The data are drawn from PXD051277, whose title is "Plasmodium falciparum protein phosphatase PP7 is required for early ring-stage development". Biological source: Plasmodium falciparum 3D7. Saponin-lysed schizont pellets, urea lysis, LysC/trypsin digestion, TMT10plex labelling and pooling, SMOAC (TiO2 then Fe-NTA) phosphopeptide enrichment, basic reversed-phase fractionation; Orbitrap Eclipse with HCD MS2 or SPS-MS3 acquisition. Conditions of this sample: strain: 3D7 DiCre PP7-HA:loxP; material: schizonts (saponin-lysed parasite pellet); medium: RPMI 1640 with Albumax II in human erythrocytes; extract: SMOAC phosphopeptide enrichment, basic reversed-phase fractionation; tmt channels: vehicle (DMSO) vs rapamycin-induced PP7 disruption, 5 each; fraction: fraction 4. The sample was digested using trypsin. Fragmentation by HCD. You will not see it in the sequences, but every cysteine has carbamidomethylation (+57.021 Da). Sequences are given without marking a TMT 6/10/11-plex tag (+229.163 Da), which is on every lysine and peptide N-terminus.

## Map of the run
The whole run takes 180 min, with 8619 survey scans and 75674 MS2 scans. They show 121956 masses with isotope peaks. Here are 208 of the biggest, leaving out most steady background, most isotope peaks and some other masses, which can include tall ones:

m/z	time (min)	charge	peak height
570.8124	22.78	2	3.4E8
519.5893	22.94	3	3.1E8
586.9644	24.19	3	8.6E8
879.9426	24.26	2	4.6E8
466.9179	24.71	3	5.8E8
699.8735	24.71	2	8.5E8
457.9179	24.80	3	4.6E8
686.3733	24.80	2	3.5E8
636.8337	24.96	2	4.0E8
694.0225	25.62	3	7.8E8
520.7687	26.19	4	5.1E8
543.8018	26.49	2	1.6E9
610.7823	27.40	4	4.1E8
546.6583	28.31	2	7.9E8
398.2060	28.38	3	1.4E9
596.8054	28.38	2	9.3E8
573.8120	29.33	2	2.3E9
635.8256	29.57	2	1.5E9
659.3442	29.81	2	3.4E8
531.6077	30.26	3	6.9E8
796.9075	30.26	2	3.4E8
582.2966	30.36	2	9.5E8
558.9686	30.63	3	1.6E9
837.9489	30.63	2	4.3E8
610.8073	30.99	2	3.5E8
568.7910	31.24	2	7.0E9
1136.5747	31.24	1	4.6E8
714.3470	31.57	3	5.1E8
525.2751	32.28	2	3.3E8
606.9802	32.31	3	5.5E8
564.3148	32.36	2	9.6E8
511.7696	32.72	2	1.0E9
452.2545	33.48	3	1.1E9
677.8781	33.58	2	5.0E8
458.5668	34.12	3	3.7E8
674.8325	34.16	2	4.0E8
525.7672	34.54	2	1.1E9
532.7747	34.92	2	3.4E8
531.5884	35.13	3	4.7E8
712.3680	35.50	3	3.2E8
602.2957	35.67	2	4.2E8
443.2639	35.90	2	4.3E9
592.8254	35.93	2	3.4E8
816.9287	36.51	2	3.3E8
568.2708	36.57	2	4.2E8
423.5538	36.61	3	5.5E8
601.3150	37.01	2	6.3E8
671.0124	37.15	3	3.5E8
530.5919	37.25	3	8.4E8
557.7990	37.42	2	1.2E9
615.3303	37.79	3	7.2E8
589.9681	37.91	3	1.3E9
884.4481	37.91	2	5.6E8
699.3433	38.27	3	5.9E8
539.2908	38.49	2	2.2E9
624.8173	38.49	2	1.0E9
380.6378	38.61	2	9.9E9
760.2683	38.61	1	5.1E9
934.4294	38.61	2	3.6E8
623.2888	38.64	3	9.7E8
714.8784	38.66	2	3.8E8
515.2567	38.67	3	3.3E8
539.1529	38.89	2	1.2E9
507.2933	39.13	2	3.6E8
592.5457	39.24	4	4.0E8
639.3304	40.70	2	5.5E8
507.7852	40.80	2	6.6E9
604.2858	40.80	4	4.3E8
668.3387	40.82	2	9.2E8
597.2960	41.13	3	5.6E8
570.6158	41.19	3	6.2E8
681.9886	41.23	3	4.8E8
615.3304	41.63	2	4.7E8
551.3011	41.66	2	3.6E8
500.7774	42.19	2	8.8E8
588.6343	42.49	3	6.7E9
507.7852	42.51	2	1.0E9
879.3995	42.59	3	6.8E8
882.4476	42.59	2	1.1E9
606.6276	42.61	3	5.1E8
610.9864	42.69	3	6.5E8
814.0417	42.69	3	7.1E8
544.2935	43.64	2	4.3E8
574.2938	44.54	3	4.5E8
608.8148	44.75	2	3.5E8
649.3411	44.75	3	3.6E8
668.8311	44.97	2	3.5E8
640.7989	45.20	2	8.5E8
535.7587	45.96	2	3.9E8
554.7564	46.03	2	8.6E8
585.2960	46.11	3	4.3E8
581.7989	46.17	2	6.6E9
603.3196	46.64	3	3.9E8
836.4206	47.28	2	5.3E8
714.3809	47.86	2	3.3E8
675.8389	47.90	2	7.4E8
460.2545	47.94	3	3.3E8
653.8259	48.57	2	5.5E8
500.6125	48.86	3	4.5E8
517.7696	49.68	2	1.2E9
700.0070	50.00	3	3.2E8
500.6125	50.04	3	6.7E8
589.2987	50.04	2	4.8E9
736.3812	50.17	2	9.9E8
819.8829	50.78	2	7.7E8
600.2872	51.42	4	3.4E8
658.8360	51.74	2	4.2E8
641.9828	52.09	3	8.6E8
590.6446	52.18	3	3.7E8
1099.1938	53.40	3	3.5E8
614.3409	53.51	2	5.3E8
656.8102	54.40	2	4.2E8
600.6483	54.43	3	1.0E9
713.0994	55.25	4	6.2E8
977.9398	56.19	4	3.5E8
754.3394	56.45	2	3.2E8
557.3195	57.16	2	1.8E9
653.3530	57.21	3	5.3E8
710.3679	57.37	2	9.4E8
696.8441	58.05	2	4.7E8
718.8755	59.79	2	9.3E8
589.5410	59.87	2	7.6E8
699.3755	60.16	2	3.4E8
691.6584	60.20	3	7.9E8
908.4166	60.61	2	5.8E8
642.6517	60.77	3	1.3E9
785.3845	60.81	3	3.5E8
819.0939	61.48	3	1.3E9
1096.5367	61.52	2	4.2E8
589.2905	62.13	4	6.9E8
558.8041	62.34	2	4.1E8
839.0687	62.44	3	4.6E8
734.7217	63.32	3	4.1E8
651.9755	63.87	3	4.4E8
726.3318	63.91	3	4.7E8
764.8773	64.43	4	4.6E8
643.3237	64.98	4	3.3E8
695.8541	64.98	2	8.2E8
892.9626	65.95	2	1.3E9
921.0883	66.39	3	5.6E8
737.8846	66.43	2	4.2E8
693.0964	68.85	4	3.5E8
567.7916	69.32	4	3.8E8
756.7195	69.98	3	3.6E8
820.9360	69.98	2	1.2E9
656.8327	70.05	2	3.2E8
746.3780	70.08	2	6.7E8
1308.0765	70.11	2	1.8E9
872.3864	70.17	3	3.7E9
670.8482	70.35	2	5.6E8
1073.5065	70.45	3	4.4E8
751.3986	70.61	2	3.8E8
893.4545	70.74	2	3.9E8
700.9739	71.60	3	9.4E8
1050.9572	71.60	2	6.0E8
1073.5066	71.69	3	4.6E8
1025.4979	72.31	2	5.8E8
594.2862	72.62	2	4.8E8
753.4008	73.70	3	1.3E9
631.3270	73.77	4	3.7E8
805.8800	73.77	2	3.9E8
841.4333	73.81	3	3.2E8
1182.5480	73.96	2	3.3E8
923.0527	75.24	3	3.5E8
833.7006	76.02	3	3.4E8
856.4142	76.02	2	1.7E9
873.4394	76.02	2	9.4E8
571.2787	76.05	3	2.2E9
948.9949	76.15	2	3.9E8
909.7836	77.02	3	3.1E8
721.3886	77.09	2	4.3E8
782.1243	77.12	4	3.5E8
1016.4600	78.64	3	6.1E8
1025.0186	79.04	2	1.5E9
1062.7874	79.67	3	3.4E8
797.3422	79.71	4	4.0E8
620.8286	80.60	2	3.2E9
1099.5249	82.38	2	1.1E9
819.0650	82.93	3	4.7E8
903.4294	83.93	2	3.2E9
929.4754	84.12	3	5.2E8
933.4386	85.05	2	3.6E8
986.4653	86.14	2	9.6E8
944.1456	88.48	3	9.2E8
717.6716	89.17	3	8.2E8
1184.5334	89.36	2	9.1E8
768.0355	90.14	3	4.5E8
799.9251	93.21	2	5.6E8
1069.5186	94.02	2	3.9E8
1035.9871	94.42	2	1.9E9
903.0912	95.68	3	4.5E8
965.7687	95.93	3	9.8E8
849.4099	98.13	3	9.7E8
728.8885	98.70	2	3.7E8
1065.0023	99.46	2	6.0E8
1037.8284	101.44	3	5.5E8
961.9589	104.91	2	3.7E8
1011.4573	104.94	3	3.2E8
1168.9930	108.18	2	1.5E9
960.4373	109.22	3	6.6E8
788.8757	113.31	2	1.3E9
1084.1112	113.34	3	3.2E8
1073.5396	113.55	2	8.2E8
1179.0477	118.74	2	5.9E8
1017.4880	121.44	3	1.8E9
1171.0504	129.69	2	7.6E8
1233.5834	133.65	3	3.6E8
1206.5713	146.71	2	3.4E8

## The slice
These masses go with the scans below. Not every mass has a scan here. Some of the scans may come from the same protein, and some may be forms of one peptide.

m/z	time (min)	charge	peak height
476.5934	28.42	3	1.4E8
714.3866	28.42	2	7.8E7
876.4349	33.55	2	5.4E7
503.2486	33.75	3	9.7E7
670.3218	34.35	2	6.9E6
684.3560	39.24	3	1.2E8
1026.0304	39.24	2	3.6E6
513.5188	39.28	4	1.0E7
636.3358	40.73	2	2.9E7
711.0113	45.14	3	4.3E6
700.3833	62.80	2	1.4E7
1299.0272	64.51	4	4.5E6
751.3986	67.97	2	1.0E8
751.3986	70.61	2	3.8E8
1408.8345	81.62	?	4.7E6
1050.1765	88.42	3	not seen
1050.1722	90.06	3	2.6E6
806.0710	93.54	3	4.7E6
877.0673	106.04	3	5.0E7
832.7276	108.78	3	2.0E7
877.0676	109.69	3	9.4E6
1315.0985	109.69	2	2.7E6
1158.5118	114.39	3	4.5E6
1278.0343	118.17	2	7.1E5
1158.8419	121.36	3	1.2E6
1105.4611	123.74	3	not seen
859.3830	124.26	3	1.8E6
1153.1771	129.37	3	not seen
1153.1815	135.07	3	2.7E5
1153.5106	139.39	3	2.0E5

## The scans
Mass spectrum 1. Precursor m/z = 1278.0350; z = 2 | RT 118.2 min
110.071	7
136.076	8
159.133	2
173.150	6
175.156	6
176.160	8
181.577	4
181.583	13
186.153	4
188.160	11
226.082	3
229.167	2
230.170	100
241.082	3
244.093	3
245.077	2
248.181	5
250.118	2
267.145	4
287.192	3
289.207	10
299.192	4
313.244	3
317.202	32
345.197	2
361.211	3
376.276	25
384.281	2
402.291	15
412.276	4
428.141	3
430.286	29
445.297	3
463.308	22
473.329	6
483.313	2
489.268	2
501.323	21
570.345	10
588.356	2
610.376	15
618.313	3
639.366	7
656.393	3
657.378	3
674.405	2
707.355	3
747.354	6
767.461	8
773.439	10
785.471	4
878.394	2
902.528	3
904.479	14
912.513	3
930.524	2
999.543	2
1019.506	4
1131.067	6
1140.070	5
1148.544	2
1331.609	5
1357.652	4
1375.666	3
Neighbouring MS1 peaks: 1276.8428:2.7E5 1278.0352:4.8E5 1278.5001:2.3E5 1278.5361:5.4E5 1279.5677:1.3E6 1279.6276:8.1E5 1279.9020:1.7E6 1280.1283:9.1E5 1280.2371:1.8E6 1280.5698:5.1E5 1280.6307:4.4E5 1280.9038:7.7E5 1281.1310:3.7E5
Hits: none found

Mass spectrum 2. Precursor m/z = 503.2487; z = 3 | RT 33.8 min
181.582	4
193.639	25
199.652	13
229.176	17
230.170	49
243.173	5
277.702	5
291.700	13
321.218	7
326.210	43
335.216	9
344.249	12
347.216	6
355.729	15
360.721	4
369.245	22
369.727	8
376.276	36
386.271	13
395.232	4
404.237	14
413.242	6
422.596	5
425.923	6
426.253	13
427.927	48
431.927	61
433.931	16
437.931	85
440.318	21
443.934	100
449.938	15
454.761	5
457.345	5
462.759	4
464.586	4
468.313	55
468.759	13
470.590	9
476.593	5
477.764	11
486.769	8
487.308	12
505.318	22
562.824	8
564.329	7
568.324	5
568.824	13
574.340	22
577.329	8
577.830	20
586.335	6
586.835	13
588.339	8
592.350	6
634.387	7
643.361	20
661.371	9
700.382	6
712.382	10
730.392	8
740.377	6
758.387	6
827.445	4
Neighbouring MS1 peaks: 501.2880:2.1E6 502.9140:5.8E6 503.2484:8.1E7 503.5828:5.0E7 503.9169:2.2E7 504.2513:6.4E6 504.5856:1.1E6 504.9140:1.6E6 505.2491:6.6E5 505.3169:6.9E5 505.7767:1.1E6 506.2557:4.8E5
Hits:
  RVPS(+79.97)S(+79.97)SEK, probability 50%
  RVPS(+79.97)SS(+79.97)EK, probability 45%
Too few site-determining ions to place the modification firmly.
Explained peaks for the first candidate:
193.639,b1 2+
230.170,tag ion
243.173,b2 2+
291.700,b3 2+
326.210,b4-H3PO4 2+
376.276,y1
386.271,b1
457.345,a2
468.313,b2-NH3
470.590,precursor-H3PO4 3+
487.308,y2-H2O
505.318,y2
574.340,y3-H2O
592.350,y3
661.371,y4-H3PO4

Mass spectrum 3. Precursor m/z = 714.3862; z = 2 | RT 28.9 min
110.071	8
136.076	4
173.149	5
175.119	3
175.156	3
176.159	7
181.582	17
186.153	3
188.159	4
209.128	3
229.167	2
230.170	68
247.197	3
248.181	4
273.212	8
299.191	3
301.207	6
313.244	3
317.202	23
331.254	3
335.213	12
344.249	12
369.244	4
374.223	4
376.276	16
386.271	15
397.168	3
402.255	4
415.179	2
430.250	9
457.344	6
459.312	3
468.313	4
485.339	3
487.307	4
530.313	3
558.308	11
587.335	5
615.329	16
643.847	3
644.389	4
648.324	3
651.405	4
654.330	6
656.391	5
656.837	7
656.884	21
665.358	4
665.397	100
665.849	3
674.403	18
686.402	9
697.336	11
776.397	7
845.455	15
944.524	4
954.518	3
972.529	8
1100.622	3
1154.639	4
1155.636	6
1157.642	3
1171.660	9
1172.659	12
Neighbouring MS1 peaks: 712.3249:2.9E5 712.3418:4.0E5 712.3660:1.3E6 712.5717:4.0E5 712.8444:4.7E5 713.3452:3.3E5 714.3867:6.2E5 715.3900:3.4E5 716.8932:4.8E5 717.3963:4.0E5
Hits:
  RVPSSS(+79.97)EK, probability 35%
  RVPS(+79.97)SSEK, probability 30%
  RVPSS(+79.97)SEK, probability 30%
Too few site-determining ions to place the modification firmly.
Explained peaks for the first candidate:
230.170,tag ion
335.213,b4 2+
376.276,y1
386.271,b1
415.179,y5-NH3 2+
457.344,a2
468.313,b2-NH3
485.339,b2
487.307,y2-H2O
651.405,b4-H2O
665.397,precursor-H3PO4 2+
845.455,y6-H3PO4
944.524,y7-H3PO4
954.518,b7-H3PO4

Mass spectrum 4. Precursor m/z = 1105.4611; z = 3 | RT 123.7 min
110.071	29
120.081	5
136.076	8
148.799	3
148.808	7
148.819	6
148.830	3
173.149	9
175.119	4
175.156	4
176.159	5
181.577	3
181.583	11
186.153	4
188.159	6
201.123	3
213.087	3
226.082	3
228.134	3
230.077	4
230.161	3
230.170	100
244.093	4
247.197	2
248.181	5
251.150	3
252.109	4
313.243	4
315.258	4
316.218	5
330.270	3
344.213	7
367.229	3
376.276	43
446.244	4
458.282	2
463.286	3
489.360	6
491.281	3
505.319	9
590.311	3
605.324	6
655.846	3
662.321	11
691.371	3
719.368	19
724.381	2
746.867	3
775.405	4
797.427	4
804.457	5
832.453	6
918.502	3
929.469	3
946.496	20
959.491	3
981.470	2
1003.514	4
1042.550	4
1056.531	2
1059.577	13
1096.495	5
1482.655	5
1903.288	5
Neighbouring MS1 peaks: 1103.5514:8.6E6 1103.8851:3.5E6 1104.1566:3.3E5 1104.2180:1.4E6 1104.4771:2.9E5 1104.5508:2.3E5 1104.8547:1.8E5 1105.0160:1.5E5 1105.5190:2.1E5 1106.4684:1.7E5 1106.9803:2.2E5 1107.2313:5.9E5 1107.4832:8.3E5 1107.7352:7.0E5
Hits:
  NFNNINLHNEVS(+79.97)S(+79.97)TFDS(+79.97)DEYEK, probability 45%
  NFNNINLHNEVSS(+79.97)T(+79.97)FDS(+79.97)DEYEK, probability 25%
  NFNNINLHNEVS(+79.97)ST(+79.97)FDS(+79.97)DEYEK, probability 25%
Too few site-determining ions to place the modification firmly.
Explained peaks for the first candidate:
110.071,imm H
120.081,imm F
136.076,imm Y
226.082,int NE-H2O
228.134,int NI
230.170,tag ion
244.093,int NE
251.150,int LH
252.109,int HN
316.218,a1
344.213,b1
376.276,y1
463.286,a2
491.281,b2
505.319,y2
590.311,b8-NH3 2+
605.324,b3
655.846,b9 2+
691.371,a4
719.368,b4
797.427,y4
804.457,a5
832.453,b5
918.502,a6
929.469,b6-NH3
946.496,b6
981.470,y6-H3PO4
1042.550,b7-NH3
1059.577,b7
1096.495,y7-H3PO4

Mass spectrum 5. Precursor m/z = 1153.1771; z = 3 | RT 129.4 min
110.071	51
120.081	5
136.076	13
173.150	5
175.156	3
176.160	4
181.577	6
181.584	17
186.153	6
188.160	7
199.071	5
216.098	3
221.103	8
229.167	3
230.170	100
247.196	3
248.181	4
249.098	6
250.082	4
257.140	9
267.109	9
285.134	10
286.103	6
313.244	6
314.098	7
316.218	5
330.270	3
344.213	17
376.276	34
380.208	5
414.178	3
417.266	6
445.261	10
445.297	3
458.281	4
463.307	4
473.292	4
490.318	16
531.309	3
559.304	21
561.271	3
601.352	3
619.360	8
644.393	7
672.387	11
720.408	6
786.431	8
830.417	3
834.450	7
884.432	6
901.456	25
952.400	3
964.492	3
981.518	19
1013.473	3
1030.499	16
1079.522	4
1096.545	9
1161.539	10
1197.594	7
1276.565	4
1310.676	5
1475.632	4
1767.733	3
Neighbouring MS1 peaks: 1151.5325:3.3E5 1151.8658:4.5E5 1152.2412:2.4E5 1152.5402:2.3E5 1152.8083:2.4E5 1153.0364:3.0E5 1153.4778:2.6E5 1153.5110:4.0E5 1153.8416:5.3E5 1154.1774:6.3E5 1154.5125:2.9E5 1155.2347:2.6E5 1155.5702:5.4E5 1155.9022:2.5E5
Hits:
  NTNLNDEMDS(+79.97)EYEHFLTNFNTENK, probability 75%
  NTNLNDEMDSEY(+79.97)EHFLTNFNTENK, probability 20%
  NTNLNDEMDSEYEHFLT(+79.97)NFNTENK, probability 5%
Too few site-determining ions to place the modification firmly.
Explained peaks for the first candidate:
110.071,imm H
120.081,imm F
136.076,imm Y
216.098,int TN
230.170,tag ion
249.098,int EH-H2O
257.140,int HF-CO
267.109,int EH
285.134,int HF
316.218,a1
344.213,b1
376.276,y1
414.178,int EHF
417.266,a2
445.261,b2
473.292,y2-NH3
490.318,y2
531.309,a3
559.304,b3
601.352,y3-H2O
619.360,y3
644.393,a4
672.387,b4
720.408,y4
786.431,b5
834.450,y5
884.432,b6-NH3
901.456,b6
952.400,b14-H3PO4 2+
964.492,y6-NH3
981.518,y6
1013.473,b7-NH3
1030.499,b7
1161.539,b8
1276.565,b9

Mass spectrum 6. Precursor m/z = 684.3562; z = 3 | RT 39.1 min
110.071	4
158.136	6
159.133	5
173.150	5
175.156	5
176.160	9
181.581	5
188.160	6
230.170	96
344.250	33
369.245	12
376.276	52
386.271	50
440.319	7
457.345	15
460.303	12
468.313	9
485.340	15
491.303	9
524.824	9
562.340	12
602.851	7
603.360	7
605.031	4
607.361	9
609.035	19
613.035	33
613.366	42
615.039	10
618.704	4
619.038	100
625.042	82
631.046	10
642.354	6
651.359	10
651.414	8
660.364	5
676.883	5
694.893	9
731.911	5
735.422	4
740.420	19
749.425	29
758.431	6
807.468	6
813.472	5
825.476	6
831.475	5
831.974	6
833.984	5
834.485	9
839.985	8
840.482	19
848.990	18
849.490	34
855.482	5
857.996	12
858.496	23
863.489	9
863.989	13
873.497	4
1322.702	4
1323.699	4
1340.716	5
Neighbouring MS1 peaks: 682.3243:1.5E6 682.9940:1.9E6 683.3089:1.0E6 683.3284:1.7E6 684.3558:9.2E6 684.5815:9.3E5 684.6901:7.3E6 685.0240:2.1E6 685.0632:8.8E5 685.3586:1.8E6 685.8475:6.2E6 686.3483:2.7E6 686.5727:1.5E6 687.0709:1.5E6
Hits:
  RVPS(+79.97)SS(+79.97)EKADK, probability 60%
  RVPS(+79.97)S(+79.97)SEKADK, probability 35%
Too few site-determining ions to place the modification firmly.
Explained peaks for the first candidate:
230.170,tag ion
376.276,y1
386.271,b1
457.345,a2
460.303,y4 2+
468.313,b2-NH3
485.340,b2
491.303,y2
524.824,y5 2+
562.340,y3
602.851,y7-H3PO4 2+
651.414,b4-H3PO4

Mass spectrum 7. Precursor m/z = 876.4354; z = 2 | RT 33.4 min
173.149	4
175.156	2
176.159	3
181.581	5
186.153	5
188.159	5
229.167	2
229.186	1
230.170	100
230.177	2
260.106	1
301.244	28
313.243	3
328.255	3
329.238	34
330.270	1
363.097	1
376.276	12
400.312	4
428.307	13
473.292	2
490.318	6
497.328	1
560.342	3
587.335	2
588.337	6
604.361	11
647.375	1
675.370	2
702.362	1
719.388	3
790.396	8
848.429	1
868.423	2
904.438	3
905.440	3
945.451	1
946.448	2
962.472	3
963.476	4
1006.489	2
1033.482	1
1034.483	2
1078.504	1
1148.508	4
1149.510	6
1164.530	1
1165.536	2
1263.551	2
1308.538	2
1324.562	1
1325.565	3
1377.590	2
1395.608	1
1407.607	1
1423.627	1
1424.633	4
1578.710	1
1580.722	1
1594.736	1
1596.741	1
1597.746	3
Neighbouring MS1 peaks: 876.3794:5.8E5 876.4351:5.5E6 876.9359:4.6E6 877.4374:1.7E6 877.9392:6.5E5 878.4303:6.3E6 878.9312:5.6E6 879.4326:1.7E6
Hits:
  VVCSDNEDNNK, probability 99%
Explained peaks:
230.170,tag ion
260.106,int VC
301.244,a1
329.238,b1
363.097,int CSD
376.276,y1
400.312,a2
428.307,b2
473.292,y2-NH3
490.318,y2
560.342,a3
587.335,y3-NH3
588.337,b3
604.361,y3
647.375,a4
675.370,b4
702.362,y4-NH3
719.388,y4
790.396,b5
848.429,y5
904.438,b6
905.440,b6 iso1
945.451,y6-NH3
962.472,y6
963.476,y6 iso1
1033.482,b7
1148.508,b8
1164.530,y8
1324.562,y9
1423.627,y10

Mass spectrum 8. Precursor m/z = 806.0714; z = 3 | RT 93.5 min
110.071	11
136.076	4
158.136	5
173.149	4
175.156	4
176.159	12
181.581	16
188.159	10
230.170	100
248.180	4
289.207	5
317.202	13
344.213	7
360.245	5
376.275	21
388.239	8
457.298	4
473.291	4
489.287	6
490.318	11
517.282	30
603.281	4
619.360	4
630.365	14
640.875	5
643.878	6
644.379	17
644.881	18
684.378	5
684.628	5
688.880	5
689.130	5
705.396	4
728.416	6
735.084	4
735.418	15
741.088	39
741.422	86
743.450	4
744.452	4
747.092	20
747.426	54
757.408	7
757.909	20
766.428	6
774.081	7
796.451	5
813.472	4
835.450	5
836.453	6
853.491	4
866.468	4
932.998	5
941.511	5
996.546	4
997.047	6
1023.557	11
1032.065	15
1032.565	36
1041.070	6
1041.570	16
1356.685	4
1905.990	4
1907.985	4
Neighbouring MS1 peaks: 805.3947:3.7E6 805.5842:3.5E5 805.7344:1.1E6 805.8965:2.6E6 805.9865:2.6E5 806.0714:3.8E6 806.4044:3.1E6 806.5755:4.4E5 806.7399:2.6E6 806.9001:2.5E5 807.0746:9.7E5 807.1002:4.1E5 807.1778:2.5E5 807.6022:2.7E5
Hits:
  SAEILS(+79.97)ESKS(+79.97)FENK, probability 75%
  SAEILS(+79.97)ES(+79.97)KSFENK, probability 15%
  SAEILSES(+79.97)KS(+79.97)FENK, probability 10%
Too few site-determining ions to place the modification firmly.
Explained peaks for the first candidate:
230.170,tag ion
289.207,a1
317.202,b1
360.245,a2
376.275,y1
388.239,b2
473.291,y2-NH3
489.287,a3
490.318,y2
517.282,b3
619.360,y3
630.365,b4
743.450,b5
766.428,y4
835.450,y5-H3PO4
941.511,b7-H3PO4

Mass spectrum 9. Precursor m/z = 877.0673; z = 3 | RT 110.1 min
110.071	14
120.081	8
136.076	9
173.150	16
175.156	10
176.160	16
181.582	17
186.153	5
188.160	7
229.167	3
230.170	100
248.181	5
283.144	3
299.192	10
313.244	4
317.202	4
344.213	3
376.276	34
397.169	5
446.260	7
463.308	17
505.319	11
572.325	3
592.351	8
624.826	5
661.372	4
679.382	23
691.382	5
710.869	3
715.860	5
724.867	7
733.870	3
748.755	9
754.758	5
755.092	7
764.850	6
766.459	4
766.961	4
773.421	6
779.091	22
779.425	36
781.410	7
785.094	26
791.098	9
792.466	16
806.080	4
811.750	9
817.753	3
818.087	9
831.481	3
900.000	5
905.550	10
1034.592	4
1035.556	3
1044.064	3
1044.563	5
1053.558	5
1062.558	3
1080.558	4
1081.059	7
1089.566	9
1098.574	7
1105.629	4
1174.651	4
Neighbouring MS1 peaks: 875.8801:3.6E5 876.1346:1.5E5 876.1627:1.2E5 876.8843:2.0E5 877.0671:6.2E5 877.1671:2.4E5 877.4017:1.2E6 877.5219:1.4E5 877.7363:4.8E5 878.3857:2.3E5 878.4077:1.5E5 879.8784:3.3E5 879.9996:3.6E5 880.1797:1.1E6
Hits:
  S(+79.97)FCS(+79.97)EKS(+79.97)AEILSESK, probability 98%
Explained peaks:
120.081,imm F
230.170,tag ion
376.276,y1
397.169,b1
446.260,b2-H3PO4
463.308,y2
592.351,y3
661.372,y4-H2O
679.382,y4
766.459,y10-H3PO4 2+
766.961,y10-H3PO4 2+ iso1
792.466,y5
905.550,y6
1034.592,y7
1105.629,y8
1174.651,y9-H3PO4

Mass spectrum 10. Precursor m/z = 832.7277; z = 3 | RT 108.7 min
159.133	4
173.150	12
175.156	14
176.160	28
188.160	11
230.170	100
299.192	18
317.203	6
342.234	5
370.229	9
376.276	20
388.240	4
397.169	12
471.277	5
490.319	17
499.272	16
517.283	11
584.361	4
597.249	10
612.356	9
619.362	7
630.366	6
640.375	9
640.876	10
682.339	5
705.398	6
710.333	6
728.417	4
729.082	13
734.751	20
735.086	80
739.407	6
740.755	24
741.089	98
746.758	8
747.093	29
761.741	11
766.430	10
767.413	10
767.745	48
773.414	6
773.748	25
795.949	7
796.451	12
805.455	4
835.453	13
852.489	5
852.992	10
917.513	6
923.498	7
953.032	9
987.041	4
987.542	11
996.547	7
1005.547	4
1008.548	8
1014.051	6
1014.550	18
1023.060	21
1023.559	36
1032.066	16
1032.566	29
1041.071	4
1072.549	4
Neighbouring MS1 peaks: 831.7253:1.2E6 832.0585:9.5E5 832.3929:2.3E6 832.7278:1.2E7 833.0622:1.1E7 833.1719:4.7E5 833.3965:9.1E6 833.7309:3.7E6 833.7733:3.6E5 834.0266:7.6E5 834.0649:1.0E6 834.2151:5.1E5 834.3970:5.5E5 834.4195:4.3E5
Hits:
  S(+79.97)AEILS(+79.97)ESKS(+79.97)FENK, probability 80%
  S(+79.97)AEILS(+79.97)ES(+79.97)KSFENK, probability 10%
Too few site-determining ions to place the modification firmly.
Explained peaks for the first candidate:
230.170,tag ion
370.229,b2-H3PO4
376.276,y1
397.169,b1
490.319,y2
499.272,b3-H3PO4
597.249,b3
612.356,b4-H3PO4
619.362,y3
640.375,y7-H3PO4 2+
640.876,y7-H3PO4 2+ iso1
682.339,a4
710.333,b4
766.430,y4
835.453,y5-H3PO4

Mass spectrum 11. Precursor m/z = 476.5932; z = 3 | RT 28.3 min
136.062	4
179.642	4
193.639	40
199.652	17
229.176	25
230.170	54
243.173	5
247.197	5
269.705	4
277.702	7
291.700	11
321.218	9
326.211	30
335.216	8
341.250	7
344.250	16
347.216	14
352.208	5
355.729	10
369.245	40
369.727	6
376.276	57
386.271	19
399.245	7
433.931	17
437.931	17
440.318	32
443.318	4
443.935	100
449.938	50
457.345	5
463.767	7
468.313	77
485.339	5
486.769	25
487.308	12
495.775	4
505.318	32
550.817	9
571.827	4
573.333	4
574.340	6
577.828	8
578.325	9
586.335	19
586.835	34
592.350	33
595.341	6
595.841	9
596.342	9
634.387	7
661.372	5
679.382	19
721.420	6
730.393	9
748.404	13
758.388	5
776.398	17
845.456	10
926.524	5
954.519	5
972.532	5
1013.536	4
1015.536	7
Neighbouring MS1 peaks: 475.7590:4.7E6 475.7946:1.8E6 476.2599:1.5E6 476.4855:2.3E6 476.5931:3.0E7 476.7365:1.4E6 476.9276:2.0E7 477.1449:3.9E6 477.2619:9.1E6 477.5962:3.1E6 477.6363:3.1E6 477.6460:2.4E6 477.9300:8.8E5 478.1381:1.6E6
Hits:
  RVPS(+79.97)SSEK, probability 98%
Explained peaks:
193.639,b1 2+
230.170,tag ion
243.173,b2 2+
291.700,b3 2+
326.211,b4-H3PO4 2+
369.727,b5-H3PO4 2+
376.276,y1
386.271,b1
443.935,precursor-H3PO4 3+
457.345,a2
468.313,b2-NH3
485.339,b2
487.308,y2-H2O
505.318,y2
574.340,y3-H2O
592.350,y3
661.372,y4-H2O
679.382,y4
748.404,y5-H3PO4
845.456,y6-H3PO4
954.519,b7-H3PO4

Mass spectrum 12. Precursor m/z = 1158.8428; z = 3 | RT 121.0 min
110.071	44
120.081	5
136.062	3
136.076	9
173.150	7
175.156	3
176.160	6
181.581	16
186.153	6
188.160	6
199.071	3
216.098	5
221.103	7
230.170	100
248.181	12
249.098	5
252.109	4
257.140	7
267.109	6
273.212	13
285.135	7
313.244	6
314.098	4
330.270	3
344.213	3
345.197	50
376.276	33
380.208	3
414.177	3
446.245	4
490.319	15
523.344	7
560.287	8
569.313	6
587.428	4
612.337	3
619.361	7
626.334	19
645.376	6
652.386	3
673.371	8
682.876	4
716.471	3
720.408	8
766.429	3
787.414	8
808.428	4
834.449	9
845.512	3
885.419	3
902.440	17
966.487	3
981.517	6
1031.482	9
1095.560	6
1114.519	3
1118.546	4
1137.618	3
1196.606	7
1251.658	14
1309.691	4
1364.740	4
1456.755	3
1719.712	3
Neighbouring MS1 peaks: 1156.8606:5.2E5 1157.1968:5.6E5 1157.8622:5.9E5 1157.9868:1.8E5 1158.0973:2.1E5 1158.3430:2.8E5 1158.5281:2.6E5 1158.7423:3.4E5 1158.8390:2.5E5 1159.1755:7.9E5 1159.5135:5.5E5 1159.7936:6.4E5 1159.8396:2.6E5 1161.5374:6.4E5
Hits:
  NTNLNDEM(+15.99)DS(+79.97)EYEHFLTNFNTENK with an M+1 precursor, probability 25%
  NT(+79.97)NLNDEM(+15.99)DSEYEHFLTNFNTENK with an M+1 precursor, probability 20%
  N(+0.98)T(+79.97)NLNDEM(+15.99)DSEYEHFLTNFNTENK, probability 15%
  NT(+79.97)NLN(+0.98)DEM(+15.99)DSEYEHFLTNFNTENK, probability 15%
Explained peaks for the first candidate:
110.071,imm H
120.081,imm F
136.076,imm Y
230.170,tag ion
344.213,b1
376.276,y1
414.177,int EHF
490.319,y2
619.361,y3
720.408,y4
834.449,y5
981.517,y6
1095.560,y7
1196.606,y8
1309.691,y9
1456.755,y10

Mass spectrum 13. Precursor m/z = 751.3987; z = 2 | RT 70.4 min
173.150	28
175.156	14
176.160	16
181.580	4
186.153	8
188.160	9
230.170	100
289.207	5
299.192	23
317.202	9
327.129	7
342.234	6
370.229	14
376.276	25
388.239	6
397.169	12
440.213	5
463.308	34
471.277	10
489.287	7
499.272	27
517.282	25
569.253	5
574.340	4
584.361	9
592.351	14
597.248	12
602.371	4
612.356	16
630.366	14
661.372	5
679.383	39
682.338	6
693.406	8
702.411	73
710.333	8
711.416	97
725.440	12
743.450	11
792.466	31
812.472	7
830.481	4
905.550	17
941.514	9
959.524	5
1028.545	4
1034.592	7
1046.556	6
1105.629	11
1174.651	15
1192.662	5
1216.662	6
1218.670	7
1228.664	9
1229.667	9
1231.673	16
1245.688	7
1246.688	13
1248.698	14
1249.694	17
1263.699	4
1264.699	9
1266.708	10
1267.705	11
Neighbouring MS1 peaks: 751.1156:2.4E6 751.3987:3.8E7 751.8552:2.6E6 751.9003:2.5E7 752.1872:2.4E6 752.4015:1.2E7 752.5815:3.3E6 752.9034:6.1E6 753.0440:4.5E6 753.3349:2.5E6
Against scan 9, the neutral mass is about 1127.40 Da lighter. Shared peaks include scan 9's y1, y2, y3, y4, y5, y6, y7 and y8.
Hits:
  S(+79.97)AEILSESK, probability 99%
Explained peaks:
230.170,tag ion
370.229,b2-H3PO4
376.276,y1
397.169,b1
440.213,a2
463.308,y2
499.272,b3-H3PO4
569.253,a3
574.340,y3-H2O
592.351,y3
597.248,b3
612.356,b4-H3PO4
661.372,y4-H2O
679.383,y4
682.338,a4
702.411,precursor-H3PO4 2+
710.333,b4
725.440,b5-H3PO4
792.466,y5
812.472,b6-H3PO4
905.550,y6
941.514,b7-H3PO4
1028.545,b8-H3PO4
1034.592,y7
1105.629,y8

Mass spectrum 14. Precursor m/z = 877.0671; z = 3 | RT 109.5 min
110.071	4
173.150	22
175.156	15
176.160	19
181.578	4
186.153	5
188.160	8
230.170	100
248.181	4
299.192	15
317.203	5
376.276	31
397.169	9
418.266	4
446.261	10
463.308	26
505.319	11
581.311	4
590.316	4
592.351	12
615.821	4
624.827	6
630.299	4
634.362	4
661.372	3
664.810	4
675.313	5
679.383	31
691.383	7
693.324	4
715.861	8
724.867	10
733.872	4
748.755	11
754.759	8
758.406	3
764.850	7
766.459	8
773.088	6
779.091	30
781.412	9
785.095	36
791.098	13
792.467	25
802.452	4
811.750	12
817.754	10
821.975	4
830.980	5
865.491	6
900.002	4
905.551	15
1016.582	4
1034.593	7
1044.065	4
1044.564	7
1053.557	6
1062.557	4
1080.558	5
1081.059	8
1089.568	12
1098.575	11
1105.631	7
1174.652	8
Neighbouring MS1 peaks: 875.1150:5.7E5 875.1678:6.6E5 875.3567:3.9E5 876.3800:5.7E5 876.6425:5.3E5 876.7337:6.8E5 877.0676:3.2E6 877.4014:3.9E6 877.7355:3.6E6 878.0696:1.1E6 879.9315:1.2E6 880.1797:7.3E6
The same precursor as scan 9. Recurring here: scan 9's y1, y2, y3, y4, y5, y6, y7 and y8.
Hits:
  S(+79.97)FCS(+79.97)EKS(+79.97)AEILSESK, probability 98%
Explained peaks:
230.170,tag ion
376.276,y1
397.169,b1
446.261,b2-H3PO4
463.308,y2
592.351,y3
630.299,b6-H3PO4 2+
661.372,y4-H2O
679.383,y4
766.459,y10-H3PO4 2+
792.467,y5
830.980,y11-H3PO4 2+
905.551,y6
1016.582,y7-H2O
1034.593,y7
1105.631,y8
1174.652,y9-H3PO4

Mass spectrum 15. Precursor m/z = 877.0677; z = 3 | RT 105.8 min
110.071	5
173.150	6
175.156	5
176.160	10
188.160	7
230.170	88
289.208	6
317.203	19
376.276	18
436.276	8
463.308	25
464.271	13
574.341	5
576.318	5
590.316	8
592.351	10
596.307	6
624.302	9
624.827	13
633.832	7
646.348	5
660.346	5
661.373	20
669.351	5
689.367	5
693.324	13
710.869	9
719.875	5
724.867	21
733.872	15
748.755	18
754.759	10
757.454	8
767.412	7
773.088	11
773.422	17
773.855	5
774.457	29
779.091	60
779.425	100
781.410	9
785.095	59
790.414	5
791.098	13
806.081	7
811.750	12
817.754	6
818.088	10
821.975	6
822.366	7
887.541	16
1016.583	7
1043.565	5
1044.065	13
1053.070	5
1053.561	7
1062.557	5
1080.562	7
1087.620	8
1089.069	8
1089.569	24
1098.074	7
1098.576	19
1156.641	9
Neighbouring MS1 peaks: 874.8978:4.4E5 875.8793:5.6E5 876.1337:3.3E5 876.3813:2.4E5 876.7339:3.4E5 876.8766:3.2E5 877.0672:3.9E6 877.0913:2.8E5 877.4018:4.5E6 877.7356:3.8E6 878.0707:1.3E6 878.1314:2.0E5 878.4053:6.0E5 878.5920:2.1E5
Hits: not identified

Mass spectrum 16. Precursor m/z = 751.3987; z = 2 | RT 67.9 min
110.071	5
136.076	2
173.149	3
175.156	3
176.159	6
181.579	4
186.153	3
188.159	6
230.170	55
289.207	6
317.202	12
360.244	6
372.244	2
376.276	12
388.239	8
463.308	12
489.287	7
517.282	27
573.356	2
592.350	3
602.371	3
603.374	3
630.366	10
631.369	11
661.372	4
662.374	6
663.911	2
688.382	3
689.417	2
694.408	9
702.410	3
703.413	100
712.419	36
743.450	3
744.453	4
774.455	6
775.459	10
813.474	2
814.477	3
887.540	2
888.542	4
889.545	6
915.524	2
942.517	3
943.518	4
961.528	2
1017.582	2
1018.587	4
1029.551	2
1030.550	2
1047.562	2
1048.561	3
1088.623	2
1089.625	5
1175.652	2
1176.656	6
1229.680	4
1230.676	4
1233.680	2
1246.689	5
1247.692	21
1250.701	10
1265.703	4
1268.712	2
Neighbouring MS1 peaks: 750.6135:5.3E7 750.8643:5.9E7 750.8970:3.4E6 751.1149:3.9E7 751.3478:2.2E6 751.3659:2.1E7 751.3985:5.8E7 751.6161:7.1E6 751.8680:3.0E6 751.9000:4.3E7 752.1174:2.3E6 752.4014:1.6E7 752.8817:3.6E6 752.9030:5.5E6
The same precursor as scan 13, but 3 min earlier. A modification may sit on another residue here, which would move the fragments between the two sites. Recurring here: that scan's y1, y2 and y3.
Hits:
  SAEILS(+79.97)ESK, probability 99%
Explained peaks:
230.170,tag ion
289.207,a1
317.202,b1
360.244,a2
376.276,y1
388.239,b2
463.308,y2
489.287,a3
517.282,b3
592.350,y3
602.371,a4
630.366,b4
661.372,y4-H3PO4
702.410,precursor-H3PO4 2+
743.450,b5
774.455,y5-H3PO4
887.540,y6-H3PO4

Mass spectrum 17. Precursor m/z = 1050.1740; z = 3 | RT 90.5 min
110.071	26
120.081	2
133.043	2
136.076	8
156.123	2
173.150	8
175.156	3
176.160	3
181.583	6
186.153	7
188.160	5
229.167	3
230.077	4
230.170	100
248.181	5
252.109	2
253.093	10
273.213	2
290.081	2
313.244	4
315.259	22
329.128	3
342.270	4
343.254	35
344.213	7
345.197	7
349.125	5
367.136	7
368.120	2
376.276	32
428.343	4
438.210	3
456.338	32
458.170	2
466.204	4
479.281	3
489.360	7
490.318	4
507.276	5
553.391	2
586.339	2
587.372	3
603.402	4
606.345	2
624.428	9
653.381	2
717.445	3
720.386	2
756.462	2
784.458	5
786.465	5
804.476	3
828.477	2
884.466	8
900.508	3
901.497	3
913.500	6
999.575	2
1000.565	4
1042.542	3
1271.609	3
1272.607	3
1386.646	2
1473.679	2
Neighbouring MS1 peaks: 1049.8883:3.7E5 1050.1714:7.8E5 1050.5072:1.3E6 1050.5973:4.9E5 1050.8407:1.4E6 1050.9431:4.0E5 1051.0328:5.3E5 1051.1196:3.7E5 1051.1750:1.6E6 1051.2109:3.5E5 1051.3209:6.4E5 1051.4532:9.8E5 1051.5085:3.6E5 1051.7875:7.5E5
Hits:
  ILPACEENDN(+0.98)S(+79.97)IHDNVVNSNNIK, probability 60%
  ILPACEEN(+0.98)DNS(+79.97)IHDNVVNSNNIK, probability 15%
  ILPACEENDNS(+79.97)IHDNVVNSNNIK with an M+1 precursor, probability 5%
  ILPACEENDNS(+79.97)IHDN(+0.98)VVNSNNIK, probability 5%
Deamidation and a 13C precursor both add about 1 Da.
Explained peaks for the first candidate:
110.071,imm H
133.043,imm C(cam)
230.077,int ND
230.170,tag ion
253.093,int HD
290.081,int CE
315.259,a1
329.128,int PAC
343.254,b1
367.136,int HDN
376.276,y1
428.343,a2
456.338,b2
458.170,int PACE
466.204,int HDNV
489.360,y2
553.391,b3
603.402,y3
624.428,b4
717.445,y4
756.462,a5
784.458,b5
786.465,y5-H2O
804.476,y5
900.508,y6-H2O
901.497,y6-NH3
913.500,b6
999.575,y7-H2O
1000.565,y7-NH3
1042.542,b7
1271.609,b9
1272.607,b9 iso1
1386.646,b10

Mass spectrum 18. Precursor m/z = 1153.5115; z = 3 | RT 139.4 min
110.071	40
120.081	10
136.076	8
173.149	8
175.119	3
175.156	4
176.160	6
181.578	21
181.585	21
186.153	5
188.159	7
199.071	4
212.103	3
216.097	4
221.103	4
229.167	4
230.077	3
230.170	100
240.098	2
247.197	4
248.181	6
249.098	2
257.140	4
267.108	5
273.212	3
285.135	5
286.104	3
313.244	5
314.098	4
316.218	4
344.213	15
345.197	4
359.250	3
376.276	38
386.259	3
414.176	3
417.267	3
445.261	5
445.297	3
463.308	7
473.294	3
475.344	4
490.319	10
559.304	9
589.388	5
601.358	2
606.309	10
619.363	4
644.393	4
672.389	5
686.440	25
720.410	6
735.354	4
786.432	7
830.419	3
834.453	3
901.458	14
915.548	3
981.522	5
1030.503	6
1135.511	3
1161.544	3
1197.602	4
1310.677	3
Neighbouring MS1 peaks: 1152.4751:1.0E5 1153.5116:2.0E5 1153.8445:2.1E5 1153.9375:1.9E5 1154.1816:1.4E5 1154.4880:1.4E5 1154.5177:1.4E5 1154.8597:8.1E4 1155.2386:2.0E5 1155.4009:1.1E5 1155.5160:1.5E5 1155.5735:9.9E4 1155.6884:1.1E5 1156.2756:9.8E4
Hits:
  NTNLNDEMDSEYEHFLT(+79.97)NFNTENK with an M+1 precursor, probability 35%
  NTNLNDEMDSEYEHFLT(+79.97)N(+0.98)FNTENK, probability 30%
  NTNLNDEMDS(+79.97)EYEHFLTNFNTENK with an M+1 precursor, probability 20%
  NTNLNDEMDSEY(+79.97)EHFLTNFNTENK with an M+1 precursor, probability 10%
Explained peaks for the first candidate:
110.071,imm H
120.081,imm F
136.076,imm Y
230.170,tag ion
316.218,a1
344.213,b1
359.250,y1-NH3
376.276,y1
414.176,int EHF
417.267,a2
445.261,b2
473.294,y2-NH3
490.319,y2
559.304,b3
619.363,y3
644.393,a4
672.389,b4
720.410,y4
786.432,b5
834.453,y5
901.458,b6
981.522,y6
1030.503,b7
1161.544,b8

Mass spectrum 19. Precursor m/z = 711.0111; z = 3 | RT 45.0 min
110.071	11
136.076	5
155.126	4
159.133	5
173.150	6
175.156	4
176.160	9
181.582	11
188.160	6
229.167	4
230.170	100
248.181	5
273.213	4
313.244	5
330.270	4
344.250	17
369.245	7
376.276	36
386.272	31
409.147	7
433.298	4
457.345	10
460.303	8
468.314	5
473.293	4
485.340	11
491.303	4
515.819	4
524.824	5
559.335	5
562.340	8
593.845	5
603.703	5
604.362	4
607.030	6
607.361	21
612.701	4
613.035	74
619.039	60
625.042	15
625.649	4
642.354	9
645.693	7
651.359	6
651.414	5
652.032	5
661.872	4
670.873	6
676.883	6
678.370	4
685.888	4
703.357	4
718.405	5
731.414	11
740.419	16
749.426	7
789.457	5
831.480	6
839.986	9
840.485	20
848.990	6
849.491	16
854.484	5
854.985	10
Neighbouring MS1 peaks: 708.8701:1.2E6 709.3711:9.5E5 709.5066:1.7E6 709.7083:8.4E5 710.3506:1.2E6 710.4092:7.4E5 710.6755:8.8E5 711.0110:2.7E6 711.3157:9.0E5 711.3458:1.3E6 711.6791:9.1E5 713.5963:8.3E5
Relative to scan 11, this peptide measures about 703.25 Da heavier. Recurring here: scan 11's b1, b2 and y1.
Hits:
  RVPS(+79.97)S(+79.97)S(+79.97)EKADK, probability 98%
Explained peaks:
230.170,tag ion
376.276,y1
386.272,b1
457.345,a2
460.303,y4 2+
468.314,b2-NH3
473.293,y2-H2O
485.340,b2
491.303,y2
515.819,y5-H2O 2+
524.824,y5 2+
559.335,y6-H3PO4 2+
562.340,y3
651.414,b4-H3PO4

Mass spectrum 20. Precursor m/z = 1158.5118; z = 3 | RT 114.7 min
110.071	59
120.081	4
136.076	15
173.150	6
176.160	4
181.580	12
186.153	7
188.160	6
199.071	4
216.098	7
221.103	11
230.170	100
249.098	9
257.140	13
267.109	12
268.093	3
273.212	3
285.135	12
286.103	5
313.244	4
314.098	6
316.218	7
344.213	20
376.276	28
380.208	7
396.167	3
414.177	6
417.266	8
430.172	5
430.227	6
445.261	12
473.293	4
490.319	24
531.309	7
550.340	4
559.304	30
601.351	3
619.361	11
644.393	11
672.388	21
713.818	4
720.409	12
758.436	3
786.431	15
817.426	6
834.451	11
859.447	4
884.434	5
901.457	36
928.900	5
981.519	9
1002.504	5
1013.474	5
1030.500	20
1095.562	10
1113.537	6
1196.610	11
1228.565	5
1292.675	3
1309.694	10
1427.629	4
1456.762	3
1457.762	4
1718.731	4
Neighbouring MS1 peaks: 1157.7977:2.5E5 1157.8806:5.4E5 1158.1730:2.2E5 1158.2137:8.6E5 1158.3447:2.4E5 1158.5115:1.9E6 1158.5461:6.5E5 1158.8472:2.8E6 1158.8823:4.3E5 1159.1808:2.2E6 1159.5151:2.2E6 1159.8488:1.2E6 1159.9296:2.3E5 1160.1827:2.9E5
Hits:
  NTNLNDEM(+15.99)DS(+79.97)EYEHFLTNFNTENK, probability 50%
  NTNLNDEM(+15.99)DSEY(+79.97)EHFLTNFNTENK, probability 50%
Too few site-determining ions to place the modification firmly.
Explained peaks for the first candidate:
110.071,imm H
120.081,imm F
136.076,imm Y
216.098,int TN
230.170,tag ion
249.098,int EH-H2O
257.140,int HF-CO
267.109,int EH
285.135,int HF
316.218,a1
344.213,b1
376.276,y1
396.167,int EHF-H2O
414.177,int EHF
417.266,a2
430.172,int YEH
445.261,b2
473.293,y2-NH3
490.319,y2
531.309,a3
559.304,b3
601.351,y3-H2O
619.361,y3
644.393,a4
672.388,b4
720.409,y4
758.436,a5
786.431,b5
817.426,y5-NH3
834.451,y5
884.434,b6-NH3
901.457,b6
981.519,y6
1002.504,a7
1013.474,b7-NH3
1030.500,b7
1095.562,y7
1113.537,b8-CH4SO
1196.610,y8
1228.565,b9-CH4SO
1292.675,y9-NH3
1309.694,y9
1456.762,y10
1457.762,y10 iso1

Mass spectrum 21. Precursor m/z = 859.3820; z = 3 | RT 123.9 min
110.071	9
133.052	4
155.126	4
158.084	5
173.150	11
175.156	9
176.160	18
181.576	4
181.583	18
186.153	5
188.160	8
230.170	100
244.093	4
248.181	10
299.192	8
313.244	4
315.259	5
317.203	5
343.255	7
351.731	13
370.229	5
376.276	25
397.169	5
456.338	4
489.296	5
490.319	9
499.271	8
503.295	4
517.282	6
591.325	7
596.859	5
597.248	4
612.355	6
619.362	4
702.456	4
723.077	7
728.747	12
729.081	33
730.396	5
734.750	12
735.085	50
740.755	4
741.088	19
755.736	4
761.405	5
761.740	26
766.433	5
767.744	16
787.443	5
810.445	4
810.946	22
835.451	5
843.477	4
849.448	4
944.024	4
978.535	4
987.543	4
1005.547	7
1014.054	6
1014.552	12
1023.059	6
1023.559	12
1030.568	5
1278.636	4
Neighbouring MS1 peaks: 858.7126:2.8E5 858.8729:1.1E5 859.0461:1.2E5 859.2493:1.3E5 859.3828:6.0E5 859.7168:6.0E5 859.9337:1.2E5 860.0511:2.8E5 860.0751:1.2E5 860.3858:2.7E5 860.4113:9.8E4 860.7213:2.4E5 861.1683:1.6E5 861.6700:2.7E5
Compared with scan 13, this peptide measures about 1074.34 Da heavier. The peaks in common include that scan's b1, b3 and y1.
Hits:
  S(+79.97)AEILS(+79.97)ES(+79.97)KS(+79.97)FENK, probability 85%
Explained peaks:
230.170,tag ion
370.229,b2-H3PO4
376.276,y1
397.169,b1
490.319,y2
499.271,b3-H3PO4
596.859,y6-H3PO4 2+
597.248,b3
612.355,b4-H3PO4
619.362,y3
766.433,y4
835.451,y5-H3PO4

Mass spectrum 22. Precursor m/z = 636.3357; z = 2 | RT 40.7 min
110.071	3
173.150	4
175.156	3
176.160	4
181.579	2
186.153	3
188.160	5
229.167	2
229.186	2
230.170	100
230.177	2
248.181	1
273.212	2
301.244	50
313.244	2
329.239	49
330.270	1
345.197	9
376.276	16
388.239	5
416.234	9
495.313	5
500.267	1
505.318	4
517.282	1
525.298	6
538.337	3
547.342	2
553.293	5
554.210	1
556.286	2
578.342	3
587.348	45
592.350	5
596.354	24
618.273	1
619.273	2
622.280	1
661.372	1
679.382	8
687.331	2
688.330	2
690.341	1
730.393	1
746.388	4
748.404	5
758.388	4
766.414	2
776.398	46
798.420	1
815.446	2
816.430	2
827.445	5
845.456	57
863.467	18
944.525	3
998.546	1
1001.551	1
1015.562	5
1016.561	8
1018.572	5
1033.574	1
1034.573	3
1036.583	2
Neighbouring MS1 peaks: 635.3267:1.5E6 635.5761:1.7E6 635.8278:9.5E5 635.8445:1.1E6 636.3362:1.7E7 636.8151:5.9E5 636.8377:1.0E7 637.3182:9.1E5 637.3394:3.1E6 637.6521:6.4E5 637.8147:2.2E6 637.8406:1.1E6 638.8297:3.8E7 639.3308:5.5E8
Relative to scan 11, this peptide measures about 156.10 Da lighter. The peaks in common include that scan's y1, y2, y3 and y4. Shifted by that mass: that scan's b2 to 329.239 (b1 here).
Hits:
  VPS(+79.97)SSEK, probability 98%
Explained peaks:
230.170,tag ion
301.244,a1
329.239,b1
376.276,y1
495.313,b3-H3PO4
505.318,y2
587.348,precursor-H3PO4 2+
592.350,y3
661.372,y4-H2O
679.382,y4
748.404,y5-H3PO4
798.420,b6-H3PO4
845.456,y6-H3PO4

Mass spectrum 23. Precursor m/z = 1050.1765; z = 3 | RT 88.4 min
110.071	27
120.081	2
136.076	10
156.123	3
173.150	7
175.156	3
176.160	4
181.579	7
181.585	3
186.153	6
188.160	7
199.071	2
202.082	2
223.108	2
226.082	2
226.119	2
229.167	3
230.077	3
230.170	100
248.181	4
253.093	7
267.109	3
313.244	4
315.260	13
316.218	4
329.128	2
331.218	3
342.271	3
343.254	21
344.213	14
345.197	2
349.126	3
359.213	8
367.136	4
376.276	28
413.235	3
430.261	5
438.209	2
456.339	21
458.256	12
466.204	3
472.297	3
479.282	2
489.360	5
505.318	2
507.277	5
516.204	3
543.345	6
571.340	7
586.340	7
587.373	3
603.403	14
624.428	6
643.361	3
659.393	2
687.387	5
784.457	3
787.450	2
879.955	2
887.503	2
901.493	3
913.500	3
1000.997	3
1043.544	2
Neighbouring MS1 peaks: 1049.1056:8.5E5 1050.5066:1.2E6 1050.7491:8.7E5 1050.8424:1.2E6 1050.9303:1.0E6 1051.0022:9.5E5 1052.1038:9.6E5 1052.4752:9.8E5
Hits:
  ILPACEENDNS(+79.97)IHDNVVNSNNIK with an M+1 precursor, probability 65%
  ILPACEENDNSIHDNVVNS(+79.97)NNIK with an M+1 precursor, probability 5%
  ILPACEENDNS(+79.97)IHDNVVNSN(+0.98)NIK, probability 5%
Explained peaks for the first candidate:
110.071,imm H
230.170,tag ion
315.260,a1
329.128,int PAC
343.254,b1
367.136,int HDN
376.276,y1
456.339,b2
466.204,int HDNV
489.360,y2
603.403,y3
624.428,b4
784.457,b5
787.450,y5-NH3
901.493,y6-NH3
913.500,b6

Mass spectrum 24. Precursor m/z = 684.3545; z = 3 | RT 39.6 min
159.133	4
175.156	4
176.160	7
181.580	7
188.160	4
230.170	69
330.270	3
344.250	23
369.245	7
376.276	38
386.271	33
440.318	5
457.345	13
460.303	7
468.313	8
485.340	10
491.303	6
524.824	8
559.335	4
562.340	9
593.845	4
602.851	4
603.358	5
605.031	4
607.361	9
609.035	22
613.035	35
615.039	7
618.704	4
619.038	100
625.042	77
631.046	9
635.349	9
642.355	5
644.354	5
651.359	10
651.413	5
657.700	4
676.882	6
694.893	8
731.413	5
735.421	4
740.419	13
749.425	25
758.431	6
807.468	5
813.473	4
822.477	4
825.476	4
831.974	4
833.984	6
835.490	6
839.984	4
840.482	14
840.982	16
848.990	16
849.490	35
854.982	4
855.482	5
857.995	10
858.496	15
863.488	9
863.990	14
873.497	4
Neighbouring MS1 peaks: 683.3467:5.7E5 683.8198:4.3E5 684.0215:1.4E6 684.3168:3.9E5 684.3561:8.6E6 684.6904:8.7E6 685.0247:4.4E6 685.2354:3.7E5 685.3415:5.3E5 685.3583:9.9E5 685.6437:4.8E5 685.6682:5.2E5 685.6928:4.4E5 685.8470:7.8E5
Compared with scan 19, this peptide measures about 79.97 Da lighter. The peaks in common include that scan's b1, b2, y1, y2, y3, y4 2+ and y5 2+.
Hits:
  RVPS(+79.97)SS(+79.97)EKADK, probability 85%
  RVPS(+79.97)S(+79.97)SEKADK, probability 10%
  RVPSS(+79.97)S(+79.97)EKADK, probability 5%
Too few site-determining ions to place the modification firmly.
Explained peaks for the first candidate:
230.170,tag ion
376.276,y1
386.271,b1
457.345,a2
460.303,y4 2+
468.313,b2-NH3
485.340,b2
491.303,y2
524.824,y5 2+
559.335,y6-H3PO4 2+
562.340,y3
602.851,y7-H3PO4 2+
603.358,y7-H3PO4 2+ iso1
651.413,b4-H3PO4

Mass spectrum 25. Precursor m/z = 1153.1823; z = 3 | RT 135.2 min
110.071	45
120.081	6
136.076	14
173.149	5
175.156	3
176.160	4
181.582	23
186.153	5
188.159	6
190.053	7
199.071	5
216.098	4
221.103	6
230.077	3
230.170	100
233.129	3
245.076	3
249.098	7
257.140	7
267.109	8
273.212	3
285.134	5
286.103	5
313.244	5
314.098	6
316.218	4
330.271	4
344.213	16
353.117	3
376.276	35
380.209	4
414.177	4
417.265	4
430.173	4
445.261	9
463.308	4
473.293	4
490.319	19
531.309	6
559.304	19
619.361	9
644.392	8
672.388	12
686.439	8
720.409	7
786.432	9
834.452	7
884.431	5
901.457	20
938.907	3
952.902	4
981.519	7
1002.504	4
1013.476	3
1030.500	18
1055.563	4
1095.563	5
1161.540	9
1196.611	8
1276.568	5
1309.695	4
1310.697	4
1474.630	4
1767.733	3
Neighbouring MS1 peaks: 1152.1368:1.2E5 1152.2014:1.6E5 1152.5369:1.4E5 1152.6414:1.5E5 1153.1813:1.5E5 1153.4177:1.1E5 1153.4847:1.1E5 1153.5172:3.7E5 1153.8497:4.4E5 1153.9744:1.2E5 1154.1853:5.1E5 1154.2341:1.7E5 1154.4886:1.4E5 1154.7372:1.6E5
Hits:
  NTNLNDEMDS(+79.97)EYEHFLTNFNTENK, probability 65%
  NTNLNDEMDSEY(+79.97)EHFLTNFNTENK, probability 35%
Too few site-determining ions to place the modification firmly.
Explained peaks for the first candidate:
110.071,imm H
120.081,imm F
136.076,imm Y
216.098,int TN
230.077,int ND
230.170,tag ion
245.076,int DE
249.098,int EH-H2O
257.140,int HF-CO
267.109,int EH
285.134,int HF
316.218,a1
344.213,b1
376.276,y1
414.177,int EHF
417.265,a2
430.173,int YEH
445.261,b2
473.293,y2-NH3
490.319,y2
531.309,a3
559.304,b3
619.361,y3
644.392,a4
672.388,b4
720.409,y4
786.432,b5
834.452,y5
884.431,b6-NH3
901.457,b6
981.519,y6
1002.504,a7
1013.476,b7-NH3
1030.500,b7
1095.563,y7
1161.540,b8
1196.611,y8
1276.568,b9
1309.695,y9
1310.697,y9 iso1
1474.630,b11-H3PO4

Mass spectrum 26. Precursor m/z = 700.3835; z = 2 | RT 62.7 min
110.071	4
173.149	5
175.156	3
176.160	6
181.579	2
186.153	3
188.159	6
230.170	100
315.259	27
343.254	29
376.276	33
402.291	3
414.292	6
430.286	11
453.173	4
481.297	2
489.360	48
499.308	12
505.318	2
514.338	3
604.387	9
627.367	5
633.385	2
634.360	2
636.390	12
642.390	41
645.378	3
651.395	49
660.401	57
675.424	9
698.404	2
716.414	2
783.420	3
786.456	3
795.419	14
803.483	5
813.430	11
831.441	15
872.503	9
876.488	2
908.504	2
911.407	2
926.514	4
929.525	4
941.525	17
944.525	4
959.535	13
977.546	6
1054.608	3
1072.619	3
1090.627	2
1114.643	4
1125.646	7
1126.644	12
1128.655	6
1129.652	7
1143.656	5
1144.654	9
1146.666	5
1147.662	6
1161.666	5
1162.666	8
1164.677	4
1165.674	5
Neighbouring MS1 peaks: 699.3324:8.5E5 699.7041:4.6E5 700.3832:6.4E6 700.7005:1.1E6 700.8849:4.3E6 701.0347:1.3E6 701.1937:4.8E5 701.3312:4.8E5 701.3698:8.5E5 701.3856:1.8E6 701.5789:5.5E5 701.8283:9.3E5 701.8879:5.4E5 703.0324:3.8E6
Hits:
  ISS(+79.97)QADIK, probability 99%
Explained peaks:
230.170,tag ion
315.259,a1
343.254,b1
376.276,y1
402.291,a2
430.286,b2
489.360,y2
499.308,b3-H3PO4
604.387,y3
627.367,b4-H3PO4
651.395,precursor-H3PO4 2+
675.424,y4
698.404,b5-H3PO4
786.456,y5-NH3
803.483,y5
813.430,b6-H3PO4
872.503,y6-H3PO4
911.407,b6
926.514,b7-H3PO4
959.535,y7-H3PO4

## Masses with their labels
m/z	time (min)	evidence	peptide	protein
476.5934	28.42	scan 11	RVPS(+79.97)SSEK	Uncharacterized protein (C0H583)
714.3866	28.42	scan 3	RVPSSS(+79.97)EK (site uncertain)	Uncharacterized protein (C0H583)
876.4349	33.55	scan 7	VVCSDNEDNNK	serine--tRNA ligase (Q8IBS3)
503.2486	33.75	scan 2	RVPS(+79.97)S(+79.97)SEK (site uncertain)	Uncharacterized protein (C0H583)
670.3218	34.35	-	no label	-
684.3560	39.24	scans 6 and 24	RVPS(+79.97)SS(+79.97)EKADK (site uncertain)	Uncharacterized protein (C0H583)
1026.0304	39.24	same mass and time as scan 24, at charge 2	RVPS(+79.97)SS(+79.97)EKADK (site uncertain)	Uncharacterized protein (C0H583)
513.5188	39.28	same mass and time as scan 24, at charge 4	RVPS(+79.97)SS(+79.97)EKADK (site uncertain)	Uncharacterized protein (C0H583)
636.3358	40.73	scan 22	VPS(+79.97)SSEK	Uncharacterized protein (C0H583)
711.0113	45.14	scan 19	RVPS(+79.97)S(+79.97)S(+79.97)EKADK	Uncharacterized protein (C0H583)
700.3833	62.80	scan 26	ISS(+79.97)QADIK	serine--tRNA ligase (Q8IBS3)
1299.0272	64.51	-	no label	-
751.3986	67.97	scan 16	SAEILS(+79.97)ESK	Uncharacterized protein (C0H583)
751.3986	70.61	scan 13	S(+79.97)AEILSESK	Uncharacterized protein (C0H583)
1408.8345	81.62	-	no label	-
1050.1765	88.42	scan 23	ILPACEENDNS(+79.97)IHDNVVNSNNIK with an M+1 precursor (uncertain)	serine--tRNA ligase (Q8IBS3), if the peptide is right
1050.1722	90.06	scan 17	ILPACEENDN(+0.98)S(+79.97)IHDNVVNSNNIK (uncertain)	serine--tRNA ligase (Q8IBS3)
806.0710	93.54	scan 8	SAEILS(+79.97)ESKS(+79.97)FENK (site uncertain)	Uncharacterized protein (C0H583)
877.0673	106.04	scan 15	no label	-
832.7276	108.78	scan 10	S(+79.97)AEILS(+79.97)ESKS(+79.97)FENK (site uncertain)	Uncharacterized protein (C0H583)
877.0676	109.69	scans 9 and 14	S(+79.97)FCS(+79.97)EKS(+79.97)AEILSESK	Uncharacterized protein (C0H583)
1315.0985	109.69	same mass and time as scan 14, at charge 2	S(+79.97)FCS(+79.97)EKS(+79.97)AEILSESK	Uncharacterized protein (C0H583)
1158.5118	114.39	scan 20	NTNLNDEM(+15.99)DS(+79.97)EYEHFLTNFNTENK (site uncertain)	serine--tRNA ligase (Q8IBS3)
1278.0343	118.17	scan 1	no label	-
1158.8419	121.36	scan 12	NTNLNDEM(+15.99)DS(+79.97)EYEHFLTNFNTENK with an M+1 precursor (only a guess)	serine--tRNA ligase (Q8IBS3), if the peptide is right
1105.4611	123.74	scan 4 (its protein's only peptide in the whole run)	NFNNINLHNEVS(+79.97)S(+79.97)TFDS(+79.97)DEYEK (site uncertain)	Uncharacterized protein (Q8ILU0) (rests on one peptide)
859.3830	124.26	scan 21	S(+79.97)AEILS(+79.97)ES(+79.97)KS(+79.97)FENK	Uncharacterized protein (C0H583)
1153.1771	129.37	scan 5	NTNLNDEMDS(+79.97)EYEHFLTNFNTENK (site uncertain)	serine--tRNA ligase (Q8IBS3)
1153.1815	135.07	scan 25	NTNLNDEMDS(+79.97)EYEHFLTNFNTENK (site uncertain)	serine--tRNA ligase (Q8IBS3)
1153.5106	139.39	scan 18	NTNLNDEMDSEYEHFLT(+79.97)NFNTENK with an M+1 precursor (modification uncertain)	serine--tRNA ligase (Q8IBS3)

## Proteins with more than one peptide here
- Scans 2, 3, 6, 8, 9, 10, 11, 13, 14, 16, 19, 21, 22 and 24: 6 peptides of Uncharacterized protein (PF3D7_0932000, C0H583). These scans cover residues 13-43 of its 102 residues.
- Scans 5, 7, 17, 18, 20, 25 and 26: 4 peptides of serine--tRNA ligase (PF3D7_0717700, Q8IBS3). These scans cover residues 119-129, 139-161, 280-287 and 466-489 of its 539 residues. Scans 12 and 23 may belong here too.